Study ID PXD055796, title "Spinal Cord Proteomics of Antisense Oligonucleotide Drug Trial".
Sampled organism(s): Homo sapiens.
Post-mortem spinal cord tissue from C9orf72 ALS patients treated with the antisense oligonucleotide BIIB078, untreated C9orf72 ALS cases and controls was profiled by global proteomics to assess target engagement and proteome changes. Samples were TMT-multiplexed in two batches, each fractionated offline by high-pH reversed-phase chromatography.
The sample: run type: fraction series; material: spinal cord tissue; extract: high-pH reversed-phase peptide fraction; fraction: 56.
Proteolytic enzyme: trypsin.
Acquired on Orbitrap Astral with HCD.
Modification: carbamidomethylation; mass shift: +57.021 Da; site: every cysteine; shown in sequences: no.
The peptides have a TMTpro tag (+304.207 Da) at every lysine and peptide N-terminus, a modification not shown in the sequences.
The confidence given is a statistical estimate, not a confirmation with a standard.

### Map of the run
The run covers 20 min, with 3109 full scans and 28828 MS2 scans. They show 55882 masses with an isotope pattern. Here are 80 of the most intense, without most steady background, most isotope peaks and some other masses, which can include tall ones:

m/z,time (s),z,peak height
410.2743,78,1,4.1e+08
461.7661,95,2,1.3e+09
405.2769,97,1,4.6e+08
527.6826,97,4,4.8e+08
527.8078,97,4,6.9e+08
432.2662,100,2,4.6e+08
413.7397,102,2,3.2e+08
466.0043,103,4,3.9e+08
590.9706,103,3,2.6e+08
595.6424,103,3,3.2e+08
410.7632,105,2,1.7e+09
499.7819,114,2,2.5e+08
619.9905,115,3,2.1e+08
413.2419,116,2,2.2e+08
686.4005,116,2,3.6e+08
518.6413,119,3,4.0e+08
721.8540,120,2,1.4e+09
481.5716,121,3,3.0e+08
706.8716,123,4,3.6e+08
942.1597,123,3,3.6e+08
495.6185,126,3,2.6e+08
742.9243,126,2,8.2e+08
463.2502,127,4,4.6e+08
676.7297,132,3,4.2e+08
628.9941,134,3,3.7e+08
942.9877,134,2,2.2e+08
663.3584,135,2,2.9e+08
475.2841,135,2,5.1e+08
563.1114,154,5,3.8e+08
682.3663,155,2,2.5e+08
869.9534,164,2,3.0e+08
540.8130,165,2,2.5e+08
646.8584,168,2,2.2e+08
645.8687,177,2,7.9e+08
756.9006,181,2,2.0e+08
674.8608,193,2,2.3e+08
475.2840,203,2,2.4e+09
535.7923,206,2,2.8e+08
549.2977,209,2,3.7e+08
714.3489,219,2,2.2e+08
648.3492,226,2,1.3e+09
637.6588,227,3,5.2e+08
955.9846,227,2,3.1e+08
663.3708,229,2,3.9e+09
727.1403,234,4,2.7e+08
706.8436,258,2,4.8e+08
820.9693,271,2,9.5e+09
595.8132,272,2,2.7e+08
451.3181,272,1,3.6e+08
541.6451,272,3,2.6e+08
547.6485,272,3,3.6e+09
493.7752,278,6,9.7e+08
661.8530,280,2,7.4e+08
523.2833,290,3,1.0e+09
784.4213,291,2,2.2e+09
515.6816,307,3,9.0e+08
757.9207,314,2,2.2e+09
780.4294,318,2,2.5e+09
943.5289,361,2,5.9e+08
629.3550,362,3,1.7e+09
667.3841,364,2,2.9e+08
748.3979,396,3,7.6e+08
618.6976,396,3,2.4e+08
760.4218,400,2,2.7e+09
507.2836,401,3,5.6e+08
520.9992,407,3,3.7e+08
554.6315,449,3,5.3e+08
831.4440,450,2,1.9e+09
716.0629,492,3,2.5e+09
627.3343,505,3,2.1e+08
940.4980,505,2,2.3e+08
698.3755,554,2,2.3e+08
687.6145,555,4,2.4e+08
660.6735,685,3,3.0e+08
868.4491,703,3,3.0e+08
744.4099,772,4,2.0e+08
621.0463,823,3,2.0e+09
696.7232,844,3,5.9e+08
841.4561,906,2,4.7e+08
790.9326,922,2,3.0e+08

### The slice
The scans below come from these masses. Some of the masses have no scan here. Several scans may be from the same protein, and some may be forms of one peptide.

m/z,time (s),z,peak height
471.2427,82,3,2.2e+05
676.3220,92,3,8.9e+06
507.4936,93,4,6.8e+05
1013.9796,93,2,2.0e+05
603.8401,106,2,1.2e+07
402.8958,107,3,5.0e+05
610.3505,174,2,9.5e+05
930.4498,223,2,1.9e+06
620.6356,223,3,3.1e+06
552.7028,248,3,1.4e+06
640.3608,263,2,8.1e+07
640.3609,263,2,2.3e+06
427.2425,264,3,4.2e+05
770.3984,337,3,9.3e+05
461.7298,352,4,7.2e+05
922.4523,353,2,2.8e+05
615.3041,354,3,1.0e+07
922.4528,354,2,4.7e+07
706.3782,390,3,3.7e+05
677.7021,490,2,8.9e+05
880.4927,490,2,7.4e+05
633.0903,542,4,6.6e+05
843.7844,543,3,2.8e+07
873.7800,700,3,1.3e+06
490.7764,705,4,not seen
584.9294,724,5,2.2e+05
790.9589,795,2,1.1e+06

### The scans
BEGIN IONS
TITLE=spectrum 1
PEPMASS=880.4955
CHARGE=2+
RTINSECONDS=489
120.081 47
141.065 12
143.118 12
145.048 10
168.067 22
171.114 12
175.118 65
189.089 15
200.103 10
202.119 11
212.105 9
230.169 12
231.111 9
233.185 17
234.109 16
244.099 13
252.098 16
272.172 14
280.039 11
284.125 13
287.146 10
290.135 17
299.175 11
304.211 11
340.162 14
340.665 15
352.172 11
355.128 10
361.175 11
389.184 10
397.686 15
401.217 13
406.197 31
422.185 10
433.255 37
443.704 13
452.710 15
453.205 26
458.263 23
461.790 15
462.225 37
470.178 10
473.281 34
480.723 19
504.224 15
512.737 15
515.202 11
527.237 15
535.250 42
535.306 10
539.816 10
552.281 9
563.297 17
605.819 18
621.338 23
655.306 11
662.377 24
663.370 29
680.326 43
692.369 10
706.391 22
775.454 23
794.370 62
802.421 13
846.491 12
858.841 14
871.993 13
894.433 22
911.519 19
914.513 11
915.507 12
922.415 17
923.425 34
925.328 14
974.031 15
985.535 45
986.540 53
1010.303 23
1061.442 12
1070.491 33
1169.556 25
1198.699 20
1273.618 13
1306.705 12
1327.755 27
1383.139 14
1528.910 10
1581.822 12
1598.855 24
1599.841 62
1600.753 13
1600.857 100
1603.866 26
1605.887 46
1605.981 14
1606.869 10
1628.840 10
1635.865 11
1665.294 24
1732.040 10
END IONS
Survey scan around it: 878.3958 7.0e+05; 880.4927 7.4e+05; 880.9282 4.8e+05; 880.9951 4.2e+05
Proposed peptide: EEVLALQAEVAQR
Assignment confidence: 90%
Matched peaks:
175.118 y1+
401.217 y7++
473.281 y4+
535.306 a2+
563.297 b2+
662.377 b3+
775.454 b4+
846.491 b5+
871.993 parent-NH3++
914.513 y8+
985.535 y9+
986.540 y9+ isotope

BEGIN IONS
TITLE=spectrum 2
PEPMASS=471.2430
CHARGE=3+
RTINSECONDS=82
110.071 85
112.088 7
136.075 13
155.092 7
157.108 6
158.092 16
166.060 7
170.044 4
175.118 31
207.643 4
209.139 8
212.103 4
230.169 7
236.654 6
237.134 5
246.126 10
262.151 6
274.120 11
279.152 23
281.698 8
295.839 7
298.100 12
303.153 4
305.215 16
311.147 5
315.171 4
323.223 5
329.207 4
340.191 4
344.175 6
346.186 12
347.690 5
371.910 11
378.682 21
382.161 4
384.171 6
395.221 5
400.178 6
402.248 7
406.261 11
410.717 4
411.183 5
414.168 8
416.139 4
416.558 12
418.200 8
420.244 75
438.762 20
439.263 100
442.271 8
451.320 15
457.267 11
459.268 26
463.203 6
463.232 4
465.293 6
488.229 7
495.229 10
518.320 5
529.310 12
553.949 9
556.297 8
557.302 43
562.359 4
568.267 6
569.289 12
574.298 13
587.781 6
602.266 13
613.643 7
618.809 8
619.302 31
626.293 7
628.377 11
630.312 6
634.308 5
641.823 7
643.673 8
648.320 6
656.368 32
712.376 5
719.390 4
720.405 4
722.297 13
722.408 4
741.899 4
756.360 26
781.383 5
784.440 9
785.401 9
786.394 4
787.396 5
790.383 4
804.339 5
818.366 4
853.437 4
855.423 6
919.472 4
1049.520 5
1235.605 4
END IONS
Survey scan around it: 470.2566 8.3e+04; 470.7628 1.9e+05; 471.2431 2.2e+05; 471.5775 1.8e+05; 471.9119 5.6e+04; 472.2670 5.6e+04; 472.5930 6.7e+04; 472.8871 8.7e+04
Proposed peptide: DHVHCLGNR
Assignment confidence: 99%
Matched peaks:
110.071 imm. H
112.088 imm. R-NH3
157.108 y1-H2O+
158.092 y1-NH3+
175.118 y1+
209.139 int. HV-CO
237.134 int. HV
246.126 int. CL-CO
274.120 int. CL
279.152 b2++
305.215 intact tag
346.186 y3+
378.682 y6++
411.183 int. HCL
420.244 b1+
459.268 y4+
488.229 y8-NH3++
529.310 a2+
557.302 b2+
602.266 y5-NH3+
619.302 y5+
628.377 a3+
656.368 b3+
756.360 y6+
855.423 y7+

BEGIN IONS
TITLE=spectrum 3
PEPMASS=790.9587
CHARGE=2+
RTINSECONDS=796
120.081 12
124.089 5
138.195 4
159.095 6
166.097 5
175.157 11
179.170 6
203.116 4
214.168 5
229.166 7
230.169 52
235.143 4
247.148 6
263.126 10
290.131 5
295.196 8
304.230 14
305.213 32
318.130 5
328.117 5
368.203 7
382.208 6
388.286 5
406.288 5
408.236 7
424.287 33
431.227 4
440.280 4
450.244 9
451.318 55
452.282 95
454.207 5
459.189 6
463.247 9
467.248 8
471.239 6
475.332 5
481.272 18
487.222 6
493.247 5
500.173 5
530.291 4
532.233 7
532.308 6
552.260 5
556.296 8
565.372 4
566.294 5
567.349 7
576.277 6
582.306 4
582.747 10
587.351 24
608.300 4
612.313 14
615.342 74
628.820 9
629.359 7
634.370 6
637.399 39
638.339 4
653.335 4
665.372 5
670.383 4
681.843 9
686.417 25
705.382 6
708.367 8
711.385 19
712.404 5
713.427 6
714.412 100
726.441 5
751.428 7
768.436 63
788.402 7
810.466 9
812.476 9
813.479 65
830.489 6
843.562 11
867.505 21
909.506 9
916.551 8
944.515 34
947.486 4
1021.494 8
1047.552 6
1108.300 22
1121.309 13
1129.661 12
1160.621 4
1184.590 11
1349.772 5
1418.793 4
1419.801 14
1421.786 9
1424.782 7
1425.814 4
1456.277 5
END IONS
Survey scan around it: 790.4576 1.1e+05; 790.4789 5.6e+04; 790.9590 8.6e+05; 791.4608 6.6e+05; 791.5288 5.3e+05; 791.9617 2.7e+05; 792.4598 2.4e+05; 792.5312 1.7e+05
Proposed peptide: FYVVMWK
Assignment confidence: 99%
Matched peaks:
120.081 imm. F
305.213 intact tag
424.287 a1+
451.318 y1+
452.282 b1+
493.247 int. YVVM
587.351 a2+
615.342 b2+
637.399 y2+
686.417 a3+
714.412 b3+
768.436 y3+
813.479 b4+
867.505 y4+
944.515 b5+

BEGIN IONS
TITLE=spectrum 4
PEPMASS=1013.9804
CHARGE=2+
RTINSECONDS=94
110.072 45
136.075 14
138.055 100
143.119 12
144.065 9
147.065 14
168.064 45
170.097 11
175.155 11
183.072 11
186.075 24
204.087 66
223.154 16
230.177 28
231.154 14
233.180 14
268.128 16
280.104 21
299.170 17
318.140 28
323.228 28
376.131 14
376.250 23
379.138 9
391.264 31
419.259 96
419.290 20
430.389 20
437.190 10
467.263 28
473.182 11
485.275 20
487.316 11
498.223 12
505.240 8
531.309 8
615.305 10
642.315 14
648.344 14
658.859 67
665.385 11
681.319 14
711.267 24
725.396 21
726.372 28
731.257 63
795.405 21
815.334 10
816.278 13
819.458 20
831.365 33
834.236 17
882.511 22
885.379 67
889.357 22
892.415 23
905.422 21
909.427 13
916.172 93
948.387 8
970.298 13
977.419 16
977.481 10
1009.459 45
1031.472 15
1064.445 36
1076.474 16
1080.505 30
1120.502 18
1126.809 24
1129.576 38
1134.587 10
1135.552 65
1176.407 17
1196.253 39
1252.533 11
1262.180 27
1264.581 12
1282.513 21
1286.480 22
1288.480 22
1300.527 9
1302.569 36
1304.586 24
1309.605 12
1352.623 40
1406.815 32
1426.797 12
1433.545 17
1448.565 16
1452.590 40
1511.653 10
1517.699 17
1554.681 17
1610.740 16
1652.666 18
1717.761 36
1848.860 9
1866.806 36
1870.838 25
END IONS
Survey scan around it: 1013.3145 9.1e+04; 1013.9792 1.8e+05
Proposed peptide: NPCTDGTHDCNK
Assignment confidence: 90%
Matched peaks:
110.072 imm. H
391.264 a1+
419.259 b1+
648.344 a3+
725.396 y3+
892.415 b5+
977.481 y5+
1135.552 y7+
1302.569 b9+
1511.653 y10+

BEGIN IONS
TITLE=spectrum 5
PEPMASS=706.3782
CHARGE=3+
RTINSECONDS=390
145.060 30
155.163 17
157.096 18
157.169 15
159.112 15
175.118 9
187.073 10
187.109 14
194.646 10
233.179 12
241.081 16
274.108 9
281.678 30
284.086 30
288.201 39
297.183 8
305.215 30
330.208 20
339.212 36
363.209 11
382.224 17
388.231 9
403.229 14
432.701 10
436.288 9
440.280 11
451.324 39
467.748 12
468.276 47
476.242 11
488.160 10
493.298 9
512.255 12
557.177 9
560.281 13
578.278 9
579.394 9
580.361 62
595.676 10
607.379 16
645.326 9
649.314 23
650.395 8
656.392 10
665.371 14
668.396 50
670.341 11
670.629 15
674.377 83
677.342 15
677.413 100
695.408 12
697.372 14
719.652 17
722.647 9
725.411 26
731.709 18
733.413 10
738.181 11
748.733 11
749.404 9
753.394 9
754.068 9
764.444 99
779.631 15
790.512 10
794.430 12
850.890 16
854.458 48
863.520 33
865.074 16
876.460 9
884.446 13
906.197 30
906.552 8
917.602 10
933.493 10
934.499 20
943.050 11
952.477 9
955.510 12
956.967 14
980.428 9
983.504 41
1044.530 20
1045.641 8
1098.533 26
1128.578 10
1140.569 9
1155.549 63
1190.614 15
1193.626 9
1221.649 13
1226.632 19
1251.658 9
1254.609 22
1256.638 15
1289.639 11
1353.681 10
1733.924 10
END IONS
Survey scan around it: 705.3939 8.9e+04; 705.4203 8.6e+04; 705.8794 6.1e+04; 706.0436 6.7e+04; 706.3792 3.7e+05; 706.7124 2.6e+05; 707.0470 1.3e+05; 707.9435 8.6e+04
Proposed peptide: YLSGEEN(+0.98)GVVSPEK
Assignment confidence: 99%
Matched peaks:
145.060 int. SG
157.096 int. GV
159.112 int. VS-CO
187.073 int. GE
187.109 int. VS
281.678 y2-H2O++
305.215 intact tag
330.208 y3-H2O++
339.212 y3++
440.280 a1+
451.324 y1+
468.276 b1+
580.361 y2+
650.395 b3-H2O+
668.396 b3+
677.413 y3+
725.411 b4+
764.444 y4+
854.458 b5+
863.520 y5+
955.510 a6+
983.504 b6+
1098.533 b7+
1155.549 b8+
1254.609 b9+
1353.681 b10+

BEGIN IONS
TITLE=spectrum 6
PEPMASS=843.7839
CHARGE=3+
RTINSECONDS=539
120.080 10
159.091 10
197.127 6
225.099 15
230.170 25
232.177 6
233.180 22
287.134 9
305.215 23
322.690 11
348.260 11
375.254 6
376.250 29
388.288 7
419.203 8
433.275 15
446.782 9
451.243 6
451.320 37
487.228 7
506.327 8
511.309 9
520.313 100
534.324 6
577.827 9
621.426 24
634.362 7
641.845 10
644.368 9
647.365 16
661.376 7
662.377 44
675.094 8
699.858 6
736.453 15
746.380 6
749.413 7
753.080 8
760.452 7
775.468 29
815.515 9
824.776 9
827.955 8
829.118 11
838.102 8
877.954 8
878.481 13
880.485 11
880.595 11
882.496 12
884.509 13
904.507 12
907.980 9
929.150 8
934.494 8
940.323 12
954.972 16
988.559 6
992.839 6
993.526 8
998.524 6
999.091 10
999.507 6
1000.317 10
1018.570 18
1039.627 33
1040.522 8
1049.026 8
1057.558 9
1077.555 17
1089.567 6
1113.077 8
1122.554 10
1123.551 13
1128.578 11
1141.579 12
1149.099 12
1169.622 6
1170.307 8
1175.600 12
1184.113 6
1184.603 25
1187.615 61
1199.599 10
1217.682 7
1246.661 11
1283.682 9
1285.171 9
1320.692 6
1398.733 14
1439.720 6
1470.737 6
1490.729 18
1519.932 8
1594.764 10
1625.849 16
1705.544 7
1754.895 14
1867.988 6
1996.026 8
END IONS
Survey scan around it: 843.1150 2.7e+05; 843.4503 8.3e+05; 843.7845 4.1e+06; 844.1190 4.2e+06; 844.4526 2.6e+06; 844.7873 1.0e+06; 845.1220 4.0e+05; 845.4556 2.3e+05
Proposed peptide: AGTQIENIDEDFRDGLK
Assignment confidence: 99%
Matched peaks:
120.080 imm. F
287.134 int. GTQ
305.215 intact tag
348.260 a1+
376.250 b1+
419.203 int. DFR
433.275 b2+
446.782 y5++
451.320 y1+
506.327 a3+
511.309 y6-H2O++
520.313 y6++
534.324 b3+
577.827 y7++
621.426 y3+
644.368 b4-H2O+
662.377 b4+
699.858 y9++
736.453 y4+
775.468 b5+
838.102 parent-NH3+++
877.954 y12++
904.507 b6+
934.494 y13++
954.972 b14++
998.524 y14++
1039.627 y6+
1040.522 y15-NH3++
1049.026 y15++
1077.555 y16++
1246.661 b9+
1283.682 y8+
1398.733 y9+
1490.729 b11+
1625.849 y11+
1754.895 y12+
1867.988 y13+
1996.026 y14+

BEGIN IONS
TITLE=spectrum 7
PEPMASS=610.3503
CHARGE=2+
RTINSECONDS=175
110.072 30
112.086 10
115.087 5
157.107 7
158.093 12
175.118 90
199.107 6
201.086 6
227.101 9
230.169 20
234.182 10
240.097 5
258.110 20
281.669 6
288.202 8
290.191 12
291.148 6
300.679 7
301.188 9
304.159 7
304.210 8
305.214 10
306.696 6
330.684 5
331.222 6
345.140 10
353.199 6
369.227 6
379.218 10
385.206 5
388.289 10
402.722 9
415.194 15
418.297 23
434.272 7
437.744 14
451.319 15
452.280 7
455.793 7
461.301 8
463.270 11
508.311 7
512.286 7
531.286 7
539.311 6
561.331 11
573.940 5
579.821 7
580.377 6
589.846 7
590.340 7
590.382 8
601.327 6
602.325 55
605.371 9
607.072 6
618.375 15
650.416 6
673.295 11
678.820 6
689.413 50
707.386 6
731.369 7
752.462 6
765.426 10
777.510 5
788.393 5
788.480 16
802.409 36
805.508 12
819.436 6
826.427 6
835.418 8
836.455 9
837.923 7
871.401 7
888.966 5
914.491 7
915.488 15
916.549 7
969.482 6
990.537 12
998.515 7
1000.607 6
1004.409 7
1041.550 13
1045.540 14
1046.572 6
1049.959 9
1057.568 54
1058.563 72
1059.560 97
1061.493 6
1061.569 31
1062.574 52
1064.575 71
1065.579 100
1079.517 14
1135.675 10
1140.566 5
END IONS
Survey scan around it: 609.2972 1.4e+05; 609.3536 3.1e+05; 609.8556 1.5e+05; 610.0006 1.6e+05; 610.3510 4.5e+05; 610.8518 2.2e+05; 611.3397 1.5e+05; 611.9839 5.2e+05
Proposed peptide: LAEAVQER
Assignment confidence: 99%
Matched peaks:
112.086 imm. R-NH3
157.107 y1-H2O+
158.093 y1-NH3+
175.118 y1+
304.159 y2+
305.214 intact tag
415.194 y3-NH3+
418.297 b1+
531.286 y4+
590.382 a3+
602.325 y5+
618.375 b3+
689.413 b4+
731.369 y6+
788.480 b5+
802.409 y7+
916.549 b6+

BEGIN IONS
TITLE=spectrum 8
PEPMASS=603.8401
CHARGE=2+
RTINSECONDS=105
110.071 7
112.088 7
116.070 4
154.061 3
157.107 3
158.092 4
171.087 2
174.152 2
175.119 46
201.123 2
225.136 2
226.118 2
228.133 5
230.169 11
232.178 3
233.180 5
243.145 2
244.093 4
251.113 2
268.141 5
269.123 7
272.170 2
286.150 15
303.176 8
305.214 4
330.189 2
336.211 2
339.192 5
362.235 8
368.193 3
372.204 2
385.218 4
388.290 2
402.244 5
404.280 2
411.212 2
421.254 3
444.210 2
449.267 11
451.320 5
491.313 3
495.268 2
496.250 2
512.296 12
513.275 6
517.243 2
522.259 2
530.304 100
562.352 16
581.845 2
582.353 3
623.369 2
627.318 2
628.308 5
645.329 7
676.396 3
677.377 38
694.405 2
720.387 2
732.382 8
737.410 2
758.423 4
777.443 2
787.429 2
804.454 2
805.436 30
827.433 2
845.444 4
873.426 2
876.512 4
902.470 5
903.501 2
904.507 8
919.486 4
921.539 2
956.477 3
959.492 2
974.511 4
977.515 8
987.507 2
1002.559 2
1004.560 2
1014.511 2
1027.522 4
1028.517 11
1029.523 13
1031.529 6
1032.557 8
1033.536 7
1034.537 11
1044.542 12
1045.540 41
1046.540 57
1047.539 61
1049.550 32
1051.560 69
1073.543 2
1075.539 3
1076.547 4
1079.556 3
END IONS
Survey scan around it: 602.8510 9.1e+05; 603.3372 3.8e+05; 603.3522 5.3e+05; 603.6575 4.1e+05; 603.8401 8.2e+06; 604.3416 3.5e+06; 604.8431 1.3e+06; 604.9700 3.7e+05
Proposed peptide: GSLN(+0.98)QVQR
Assignment confidence: 99%
Matched peaks:
112.088 imm. R-NH3
157.107 y1-H2O+
158.092 y1-NH3+
175.119 y1+
286.150 y2-NH3+
303.176 y2+
305.214 intact tag
362.235 b1+
385.218 y3-NH3+
402.244 y3+
444.210 int. SLN(+0.98)Q
449.267 b2+
512.296 y4-H2O+
513.275 y4-NH3+
530.304 y4+
562.352 b3+
628.308 y5-NH3+
645.329 y5+
677.377 b4+
777.443 a5+
787.429 b5-H2O+
805.436 b5+
827.433 y7-H2O+
845.444 y7+
876.512 a6+
904.507 b6+
1032.557 b7+

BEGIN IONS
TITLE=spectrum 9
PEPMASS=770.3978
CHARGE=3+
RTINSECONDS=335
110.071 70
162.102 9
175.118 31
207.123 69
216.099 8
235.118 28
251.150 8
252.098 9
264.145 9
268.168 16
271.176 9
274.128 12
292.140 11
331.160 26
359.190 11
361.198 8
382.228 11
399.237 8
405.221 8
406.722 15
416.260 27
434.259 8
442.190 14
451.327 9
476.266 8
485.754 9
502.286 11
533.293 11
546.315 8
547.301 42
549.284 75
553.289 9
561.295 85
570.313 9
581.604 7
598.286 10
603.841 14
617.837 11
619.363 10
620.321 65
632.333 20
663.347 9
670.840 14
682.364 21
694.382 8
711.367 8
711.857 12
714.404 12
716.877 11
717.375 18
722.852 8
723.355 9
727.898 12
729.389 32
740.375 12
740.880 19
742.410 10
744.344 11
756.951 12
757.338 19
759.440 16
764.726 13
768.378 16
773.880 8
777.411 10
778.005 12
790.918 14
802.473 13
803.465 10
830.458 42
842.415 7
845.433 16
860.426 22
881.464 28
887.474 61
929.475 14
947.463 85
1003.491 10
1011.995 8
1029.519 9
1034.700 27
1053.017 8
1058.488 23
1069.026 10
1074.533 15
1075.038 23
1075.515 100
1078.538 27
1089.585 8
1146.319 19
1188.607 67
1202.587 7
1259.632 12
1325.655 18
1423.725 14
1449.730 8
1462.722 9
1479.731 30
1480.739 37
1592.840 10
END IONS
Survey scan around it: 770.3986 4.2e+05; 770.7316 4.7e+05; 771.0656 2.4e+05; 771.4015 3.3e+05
Proposed peptide: EDAPIGPHLQSMPSEQIR
Assignment confidence: 99%
Matched peaks:
110.071 imm. H
175.118 y1+
207.123 int. PH-CO
216.099 int. QS
235.118 int. PH
251.150 int. HL
264.145 y4-H2O++
271.176 y2-NH3+
292.140 int. GPH
399.237 y3-NH3+
405.221 int. IGPH
416.260 y3+
434.259 b1+
442.190 int. PSEQ
549.284 b2+
561.295 b8++
617.837 b9++
620.321 b3+
632.333 y5+
663.347 y11++
711.367 y6-H2O+
711.857 y12++
716.877 b11-NH3++
717.375 b4+
729.389 y6+
740.375 y13++
740.880 y13++ isotope
764.726 parent-NH3+++
790.918 b12++
830.458 b5+
842.415 y7-H2O+
845.433 y15++
860.426 y7+
887.474 b6+
929.475 y17-H2O++
947.463 y8+
1058.488 y9-NH3+
1075.515 y9+
1188.607 y10+
1325.655 y11+
1462.722 y13-NH3+
1479.731 y13+
1480.739 y13+ isotope
1592.840 y14+

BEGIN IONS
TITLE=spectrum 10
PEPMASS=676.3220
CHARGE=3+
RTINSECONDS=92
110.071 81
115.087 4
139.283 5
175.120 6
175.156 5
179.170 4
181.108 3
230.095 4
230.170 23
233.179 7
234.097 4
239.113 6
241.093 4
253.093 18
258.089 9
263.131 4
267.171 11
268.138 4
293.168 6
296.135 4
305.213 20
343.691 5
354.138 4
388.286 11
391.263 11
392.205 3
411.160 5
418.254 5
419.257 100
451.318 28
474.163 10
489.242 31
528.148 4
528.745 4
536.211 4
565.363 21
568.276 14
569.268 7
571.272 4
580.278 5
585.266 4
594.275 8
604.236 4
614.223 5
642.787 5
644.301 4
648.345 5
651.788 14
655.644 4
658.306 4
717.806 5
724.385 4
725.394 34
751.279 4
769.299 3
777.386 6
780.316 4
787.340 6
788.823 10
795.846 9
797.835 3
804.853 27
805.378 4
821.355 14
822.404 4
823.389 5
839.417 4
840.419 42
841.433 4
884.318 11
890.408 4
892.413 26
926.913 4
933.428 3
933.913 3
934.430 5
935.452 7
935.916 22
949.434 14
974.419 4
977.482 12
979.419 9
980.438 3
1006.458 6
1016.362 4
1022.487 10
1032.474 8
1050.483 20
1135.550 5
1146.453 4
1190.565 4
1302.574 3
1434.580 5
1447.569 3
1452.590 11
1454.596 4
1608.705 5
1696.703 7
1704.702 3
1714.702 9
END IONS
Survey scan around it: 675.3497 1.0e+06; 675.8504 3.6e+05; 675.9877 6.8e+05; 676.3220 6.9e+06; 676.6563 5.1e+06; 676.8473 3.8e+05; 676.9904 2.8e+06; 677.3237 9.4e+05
Same neutral mass as scan 4, at another charge and at about the same time. Shared peaks include that scan's b1+, b5+, b9+, y3+, y5+ and y7+.
Proposed peptide: NPCTDGTHDCNK
Assignment confidence: 99%
Matched peaks:
110.071 imm. H
230.095 int. PC-CO
239.113 int. TH
253.093 int. HD
258.089 int. PC
296.135 int. GTH
305.213 intact tag
354.138 int. THD
391.263 a1+
411.160 int. DGTH
419.257 b1+
451.318 y1+
474.163 int. PCTD
489.242 y5++
565.363 y2+
568.276 y7++
585.266 b8-H2O++
594.275 b8++
642.787 b9-H2O++
648.345 a3+
651.788 b9++
725.394 y3+
777.386 b4+
780.316 b11-NH3++
788.823 b11++
795.846 y11-H2O++
804.853 y11++
822.404 y4-H2O+
823.389 y4-NH3+
840.419 y4+
892.413 b5+
949.434 b6+
977.482 y5+
1022.487 a7+
1032.474 b7-H2O+
1050.483 b7+
1135.550 y7+
1302.574 b9+
1608.705 y11+

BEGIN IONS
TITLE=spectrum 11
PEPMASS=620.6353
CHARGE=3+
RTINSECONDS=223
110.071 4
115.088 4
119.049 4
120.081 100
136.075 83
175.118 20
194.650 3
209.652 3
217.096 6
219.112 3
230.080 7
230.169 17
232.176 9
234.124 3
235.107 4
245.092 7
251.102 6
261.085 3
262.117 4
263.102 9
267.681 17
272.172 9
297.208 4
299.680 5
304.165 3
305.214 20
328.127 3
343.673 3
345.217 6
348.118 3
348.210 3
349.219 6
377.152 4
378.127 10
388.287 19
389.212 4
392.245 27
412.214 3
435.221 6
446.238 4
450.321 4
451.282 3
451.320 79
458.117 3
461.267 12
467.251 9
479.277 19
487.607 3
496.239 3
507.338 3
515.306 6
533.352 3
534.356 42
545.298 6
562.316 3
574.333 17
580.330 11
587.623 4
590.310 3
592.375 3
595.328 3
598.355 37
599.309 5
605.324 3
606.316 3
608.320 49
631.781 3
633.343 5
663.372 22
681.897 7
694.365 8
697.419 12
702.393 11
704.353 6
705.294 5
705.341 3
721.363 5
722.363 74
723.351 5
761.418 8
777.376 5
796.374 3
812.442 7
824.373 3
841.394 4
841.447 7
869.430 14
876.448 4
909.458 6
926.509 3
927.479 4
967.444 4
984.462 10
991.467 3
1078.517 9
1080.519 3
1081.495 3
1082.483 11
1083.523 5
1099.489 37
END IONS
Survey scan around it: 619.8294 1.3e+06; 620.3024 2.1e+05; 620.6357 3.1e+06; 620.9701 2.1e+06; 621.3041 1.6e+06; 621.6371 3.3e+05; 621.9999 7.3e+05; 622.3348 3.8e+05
Proposed peptide: SSENFDDYM(+15.99)K
Assignment confidence: 99%
Matched peaks:
120.081 imm. F
136.075 imm. Y
234.124 int. NF-CO
235.107 int. FD-CO
262.117 int. NF
263.102 int. FD
267.681 y2-CH4SO++
299.680 y2++
305.214 intact tag
378.127 int. FDD
392.245 b1+
451.282 a2+
451.320 y1+
461.267 b2-H2O+
479.277 b2+
496.239 y5++
534.356 y2-CH4SO+
580.330 a3+
590.310 b3-H2O+
598.355 y2+
608.320 b3+
694.365 a4+
697.419 y3-CH4SO+
704.353 b4-H2O+
705.341 b4-NH3+
722.363 b4+
761.418 y3+
812.442 y4-CH4SO+
869.430 b5+
876.448 y4+
927.479 y5-CH4SO+
984.462 b6+
991.467 y5+
1099.489 b7+

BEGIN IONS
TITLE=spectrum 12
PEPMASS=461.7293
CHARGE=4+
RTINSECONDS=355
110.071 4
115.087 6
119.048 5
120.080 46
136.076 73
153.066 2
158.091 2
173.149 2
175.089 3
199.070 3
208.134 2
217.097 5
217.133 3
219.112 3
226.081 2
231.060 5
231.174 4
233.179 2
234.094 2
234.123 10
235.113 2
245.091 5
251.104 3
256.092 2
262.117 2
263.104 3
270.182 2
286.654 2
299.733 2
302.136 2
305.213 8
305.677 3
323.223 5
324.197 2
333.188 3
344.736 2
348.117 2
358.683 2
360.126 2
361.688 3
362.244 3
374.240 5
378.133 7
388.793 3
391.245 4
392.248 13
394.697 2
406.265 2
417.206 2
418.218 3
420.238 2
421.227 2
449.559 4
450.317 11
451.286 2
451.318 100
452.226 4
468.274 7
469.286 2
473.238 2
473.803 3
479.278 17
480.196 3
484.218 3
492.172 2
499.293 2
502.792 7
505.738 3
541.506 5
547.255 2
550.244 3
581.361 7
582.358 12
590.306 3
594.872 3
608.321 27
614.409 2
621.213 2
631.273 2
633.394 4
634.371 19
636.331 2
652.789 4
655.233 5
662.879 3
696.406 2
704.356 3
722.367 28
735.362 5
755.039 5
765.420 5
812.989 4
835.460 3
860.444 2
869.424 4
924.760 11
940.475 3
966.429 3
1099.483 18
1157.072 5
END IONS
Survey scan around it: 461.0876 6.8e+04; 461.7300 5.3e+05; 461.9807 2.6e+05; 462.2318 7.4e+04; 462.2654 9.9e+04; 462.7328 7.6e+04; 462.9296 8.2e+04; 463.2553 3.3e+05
Against scan 11, this peptide measures about 16.00 Da lighter. The peaks in common include scan 11's b1+, b2+, b3+, b4+, b5+, b7+ and y1+. Moved by the same mass: that scan's y2+ to 582.358, y4+ to 860.444.
Proposed peptide: SSENFDDYMK
Assignment confidence: 99%
Matched peaks:
120.080 imm. F
136.076 imm. Y
231.060 int. DD
234.123 int. NF-CO
262.117 int. NF
263.104 int. FD
305.213 intact tag
392.248 b1+
451.286 a2+
451.318 y1+
479.278 b2+
492.172 int. NFDD
582.358 y2+
590.306 b3-H2O+
608.321 b3+
704.356 b4-H2O+
722.367 b4+
860.444 y4+
869.424 b5+
1099.483 b7+

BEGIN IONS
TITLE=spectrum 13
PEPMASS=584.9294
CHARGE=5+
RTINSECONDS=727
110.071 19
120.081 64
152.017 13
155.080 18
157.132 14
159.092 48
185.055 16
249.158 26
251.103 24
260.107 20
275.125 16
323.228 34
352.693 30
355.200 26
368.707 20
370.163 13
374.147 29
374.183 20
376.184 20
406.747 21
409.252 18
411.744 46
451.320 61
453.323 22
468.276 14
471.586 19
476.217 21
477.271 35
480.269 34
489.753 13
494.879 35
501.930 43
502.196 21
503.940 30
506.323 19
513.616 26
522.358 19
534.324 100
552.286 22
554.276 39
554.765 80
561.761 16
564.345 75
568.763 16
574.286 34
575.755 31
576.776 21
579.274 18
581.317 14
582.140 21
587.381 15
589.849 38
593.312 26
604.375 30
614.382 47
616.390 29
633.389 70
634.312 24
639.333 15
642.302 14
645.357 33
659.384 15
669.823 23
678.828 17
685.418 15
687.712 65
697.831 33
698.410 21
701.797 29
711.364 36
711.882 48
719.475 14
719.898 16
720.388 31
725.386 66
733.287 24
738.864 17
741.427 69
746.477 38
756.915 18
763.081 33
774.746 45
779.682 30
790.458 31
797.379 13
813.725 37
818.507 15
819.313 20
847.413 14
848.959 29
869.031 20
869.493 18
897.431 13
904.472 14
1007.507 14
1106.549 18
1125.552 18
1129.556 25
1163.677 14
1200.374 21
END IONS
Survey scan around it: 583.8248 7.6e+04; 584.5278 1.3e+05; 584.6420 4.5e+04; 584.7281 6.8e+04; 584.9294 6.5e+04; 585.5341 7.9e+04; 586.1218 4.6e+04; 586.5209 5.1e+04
Proposed peptide: AASVLLYSLWAHTELHHAYK selected as M+2
Assignment confidence: 99%
Matched peaks:
110.071 imm. H
159.092 imm. W
411.744 y4++
451.320 y1+
477.271 int. LLYS
480.269 y5++
506.323 a3+
534.324 b3+
614.382 y2+
633.389 b4+
685.418 y3+
711.882 y9-NH3++
720.388 y9++
746.477 b5+
848.959 y11++

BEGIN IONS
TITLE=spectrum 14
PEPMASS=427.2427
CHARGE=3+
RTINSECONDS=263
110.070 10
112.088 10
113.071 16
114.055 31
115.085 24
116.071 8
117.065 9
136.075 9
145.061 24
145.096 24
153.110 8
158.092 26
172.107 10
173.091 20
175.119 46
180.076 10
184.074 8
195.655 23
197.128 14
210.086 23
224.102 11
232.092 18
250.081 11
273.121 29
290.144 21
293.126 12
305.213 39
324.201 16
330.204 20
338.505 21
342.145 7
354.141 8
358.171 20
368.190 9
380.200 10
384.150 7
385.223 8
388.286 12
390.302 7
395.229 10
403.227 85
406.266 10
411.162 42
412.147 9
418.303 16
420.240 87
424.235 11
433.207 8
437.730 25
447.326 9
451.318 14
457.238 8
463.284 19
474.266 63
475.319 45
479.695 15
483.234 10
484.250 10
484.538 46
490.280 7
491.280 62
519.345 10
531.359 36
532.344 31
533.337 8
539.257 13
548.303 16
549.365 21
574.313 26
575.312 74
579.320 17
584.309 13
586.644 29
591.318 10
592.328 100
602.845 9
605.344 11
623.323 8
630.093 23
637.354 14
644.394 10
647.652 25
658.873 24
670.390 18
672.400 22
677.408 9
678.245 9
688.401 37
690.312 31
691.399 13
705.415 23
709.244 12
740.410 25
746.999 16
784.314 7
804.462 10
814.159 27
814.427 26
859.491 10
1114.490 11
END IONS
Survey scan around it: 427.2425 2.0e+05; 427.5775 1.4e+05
Proposed peptide: DATLTALDR
Assignment confidence: 99%
Matched peaks:
112.088 imm. R-NH3
158.092 y1-NH3+
175.119 y1+
273.121 y2-NH3+
290.144 y2+
305.213 intact tag
385.223 y3-H2O+
395.229 y7++
403.227 y3+
420.240 b1+
457.238 y4-NH3+
463.284 a2+
474.266 y4+
491.280 b2+
574.313 b3-H2O+
575.312 y5+
592.328 b3+
670.390 y6-H2O+
688.401 y6+
705.415 b4+
859.491 b6-H2O+

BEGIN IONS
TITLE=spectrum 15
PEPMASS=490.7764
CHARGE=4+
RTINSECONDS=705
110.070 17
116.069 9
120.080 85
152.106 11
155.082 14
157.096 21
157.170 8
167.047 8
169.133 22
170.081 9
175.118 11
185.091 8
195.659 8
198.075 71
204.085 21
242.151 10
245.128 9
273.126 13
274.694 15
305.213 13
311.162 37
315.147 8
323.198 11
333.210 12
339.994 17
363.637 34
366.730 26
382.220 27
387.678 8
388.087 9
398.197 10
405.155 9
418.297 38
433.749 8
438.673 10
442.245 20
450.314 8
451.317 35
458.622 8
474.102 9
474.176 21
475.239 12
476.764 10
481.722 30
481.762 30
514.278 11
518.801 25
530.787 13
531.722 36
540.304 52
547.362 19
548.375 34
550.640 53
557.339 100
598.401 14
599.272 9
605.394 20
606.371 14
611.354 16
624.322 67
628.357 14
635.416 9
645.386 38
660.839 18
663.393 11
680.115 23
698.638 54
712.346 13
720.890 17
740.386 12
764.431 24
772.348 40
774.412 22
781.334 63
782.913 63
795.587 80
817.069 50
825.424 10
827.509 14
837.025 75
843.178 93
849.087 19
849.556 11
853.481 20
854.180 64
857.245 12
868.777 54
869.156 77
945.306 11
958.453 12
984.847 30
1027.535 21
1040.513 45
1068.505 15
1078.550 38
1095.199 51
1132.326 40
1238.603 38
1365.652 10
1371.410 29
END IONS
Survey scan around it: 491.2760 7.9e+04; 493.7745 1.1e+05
Proposed peptide: IMNTFSVMPSPK
Assignment confidence: 90%
Matched peaks:
120.080 imm. F
274.694 y2++
305.213 intact tag
366.730 y4++
418.297 b1+
451.317 y1+
548.375 y2+
635.416 y3+
663.393 b3+
764.431 b4+

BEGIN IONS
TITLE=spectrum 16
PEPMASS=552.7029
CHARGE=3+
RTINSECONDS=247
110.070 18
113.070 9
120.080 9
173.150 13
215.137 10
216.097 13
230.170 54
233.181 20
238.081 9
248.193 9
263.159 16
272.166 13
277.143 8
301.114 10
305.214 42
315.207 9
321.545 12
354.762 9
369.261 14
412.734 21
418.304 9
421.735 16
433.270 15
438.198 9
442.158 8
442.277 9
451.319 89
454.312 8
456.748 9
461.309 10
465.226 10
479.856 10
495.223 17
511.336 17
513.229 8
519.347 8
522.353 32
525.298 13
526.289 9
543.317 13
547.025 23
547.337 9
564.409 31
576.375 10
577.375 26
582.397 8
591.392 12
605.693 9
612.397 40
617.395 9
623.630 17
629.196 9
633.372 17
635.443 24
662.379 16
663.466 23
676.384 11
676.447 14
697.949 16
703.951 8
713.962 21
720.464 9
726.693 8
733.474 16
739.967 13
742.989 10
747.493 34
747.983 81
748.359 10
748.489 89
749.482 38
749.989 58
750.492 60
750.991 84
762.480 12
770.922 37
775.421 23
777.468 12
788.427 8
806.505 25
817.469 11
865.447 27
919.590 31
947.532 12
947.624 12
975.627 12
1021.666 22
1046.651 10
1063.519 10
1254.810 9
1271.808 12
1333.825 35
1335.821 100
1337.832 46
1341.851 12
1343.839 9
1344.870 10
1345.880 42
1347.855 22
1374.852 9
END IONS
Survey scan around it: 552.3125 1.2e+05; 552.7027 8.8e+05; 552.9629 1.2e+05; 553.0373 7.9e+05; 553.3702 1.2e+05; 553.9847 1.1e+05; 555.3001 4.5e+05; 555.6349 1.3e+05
Proposed peptide: KLGNLAK
Assignment confidence: 95%
Matched peaks:
305.214 intact tag
369.261 b1++
451.319 y1+
454.312 b3++
511.336 b4++
522.353 y2+
547.025 parent-NH3+++
635.443 y3+
749.482 y4+
806.505 y5+
919.590 y6+
1021.666 b4+

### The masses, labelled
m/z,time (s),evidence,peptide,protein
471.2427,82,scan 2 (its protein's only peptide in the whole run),DHVHCLGNR,TM2D3 (rests on one peptide)
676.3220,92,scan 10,NPCTDGTHDCNK,THBS1
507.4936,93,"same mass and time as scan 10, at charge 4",NPCTDGTHDCNK,THBS1
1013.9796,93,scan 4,NPCTDGTHDCNK,THBS1
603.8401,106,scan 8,GSLN(+0.98)QVQR,PMP2
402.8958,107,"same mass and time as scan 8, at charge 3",GSLN(+0.98)QVQR,PMP2
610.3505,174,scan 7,LAEAVQER,METTL13
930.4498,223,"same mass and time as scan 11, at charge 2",SSENFDDYM(+15.99)K,PMP2 (or a close relative)
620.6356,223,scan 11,SSENFDDYM(+15.99)K,PMP2 (or a close relative)
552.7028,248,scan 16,KLGNLAK,PMP2 (or a close relative)
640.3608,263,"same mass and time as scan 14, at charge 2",DATLTALDR,HADHA
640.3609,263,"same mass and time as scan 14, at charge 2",DATLTALDR,HADHA
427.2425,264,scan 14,DATLTALDR,HADHA
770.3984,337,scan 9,EDAPIGPHLQSMPSEQIR,EIF3A
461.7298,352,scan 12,SSENFDDYMK,PMP2 (or a close relative)
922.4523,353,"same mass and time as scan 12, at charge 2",SSENFDDYMK,PMP2 (or a close relative)
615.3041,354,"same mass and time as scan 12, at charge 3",SSENFDDYMK,PMP2 (or a close relative)
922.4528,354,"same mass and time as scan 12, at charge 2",SSENFDDYMK,PMP2 (or a close relative)
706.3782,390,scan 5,YLSGEEN(+0.98)GVVSPEK,PLCB1
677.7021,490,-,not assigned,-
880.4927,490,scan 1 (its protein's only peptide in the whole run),EEVLALQAEVAQR,MOCS3 (rests on one peptide)
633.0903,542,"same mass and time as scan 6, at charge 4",AGTQIENIDEDFRDGLK,ACTN4
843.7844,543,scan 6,AGTQIENIDEDFRDGLK,ACTN4
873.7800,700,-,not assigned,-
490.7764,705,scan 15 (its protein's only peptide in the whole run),IMNTFSVMPSPK,TUBB2B (or a close relative) (rests on one peptide)
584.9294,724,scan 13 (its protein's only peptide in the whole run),AASVLLYSLWAHTELHHAYK selected as M+2,PKP2 (rests on one peptide)
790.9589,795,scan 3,FYVVMWK,THBS1 (or a close relative)

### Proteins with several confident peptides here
- Scans 3, 4 and 10: 2 peptides of Thrombospondin-1 (THBS1, P07996). These scans cover residues 648-659 and 1035-1041 of its 1170 residues. 1 of the peptides could also come from a close relative.
- Scans 8, 11, 12 and 16: 3 peptides of Myelin P2 protein (PMP2, P02689). These scans cover residues 13-22, 32-38 and 90-97 of its 132 residues. 2 of the peptides could also come from a close relative.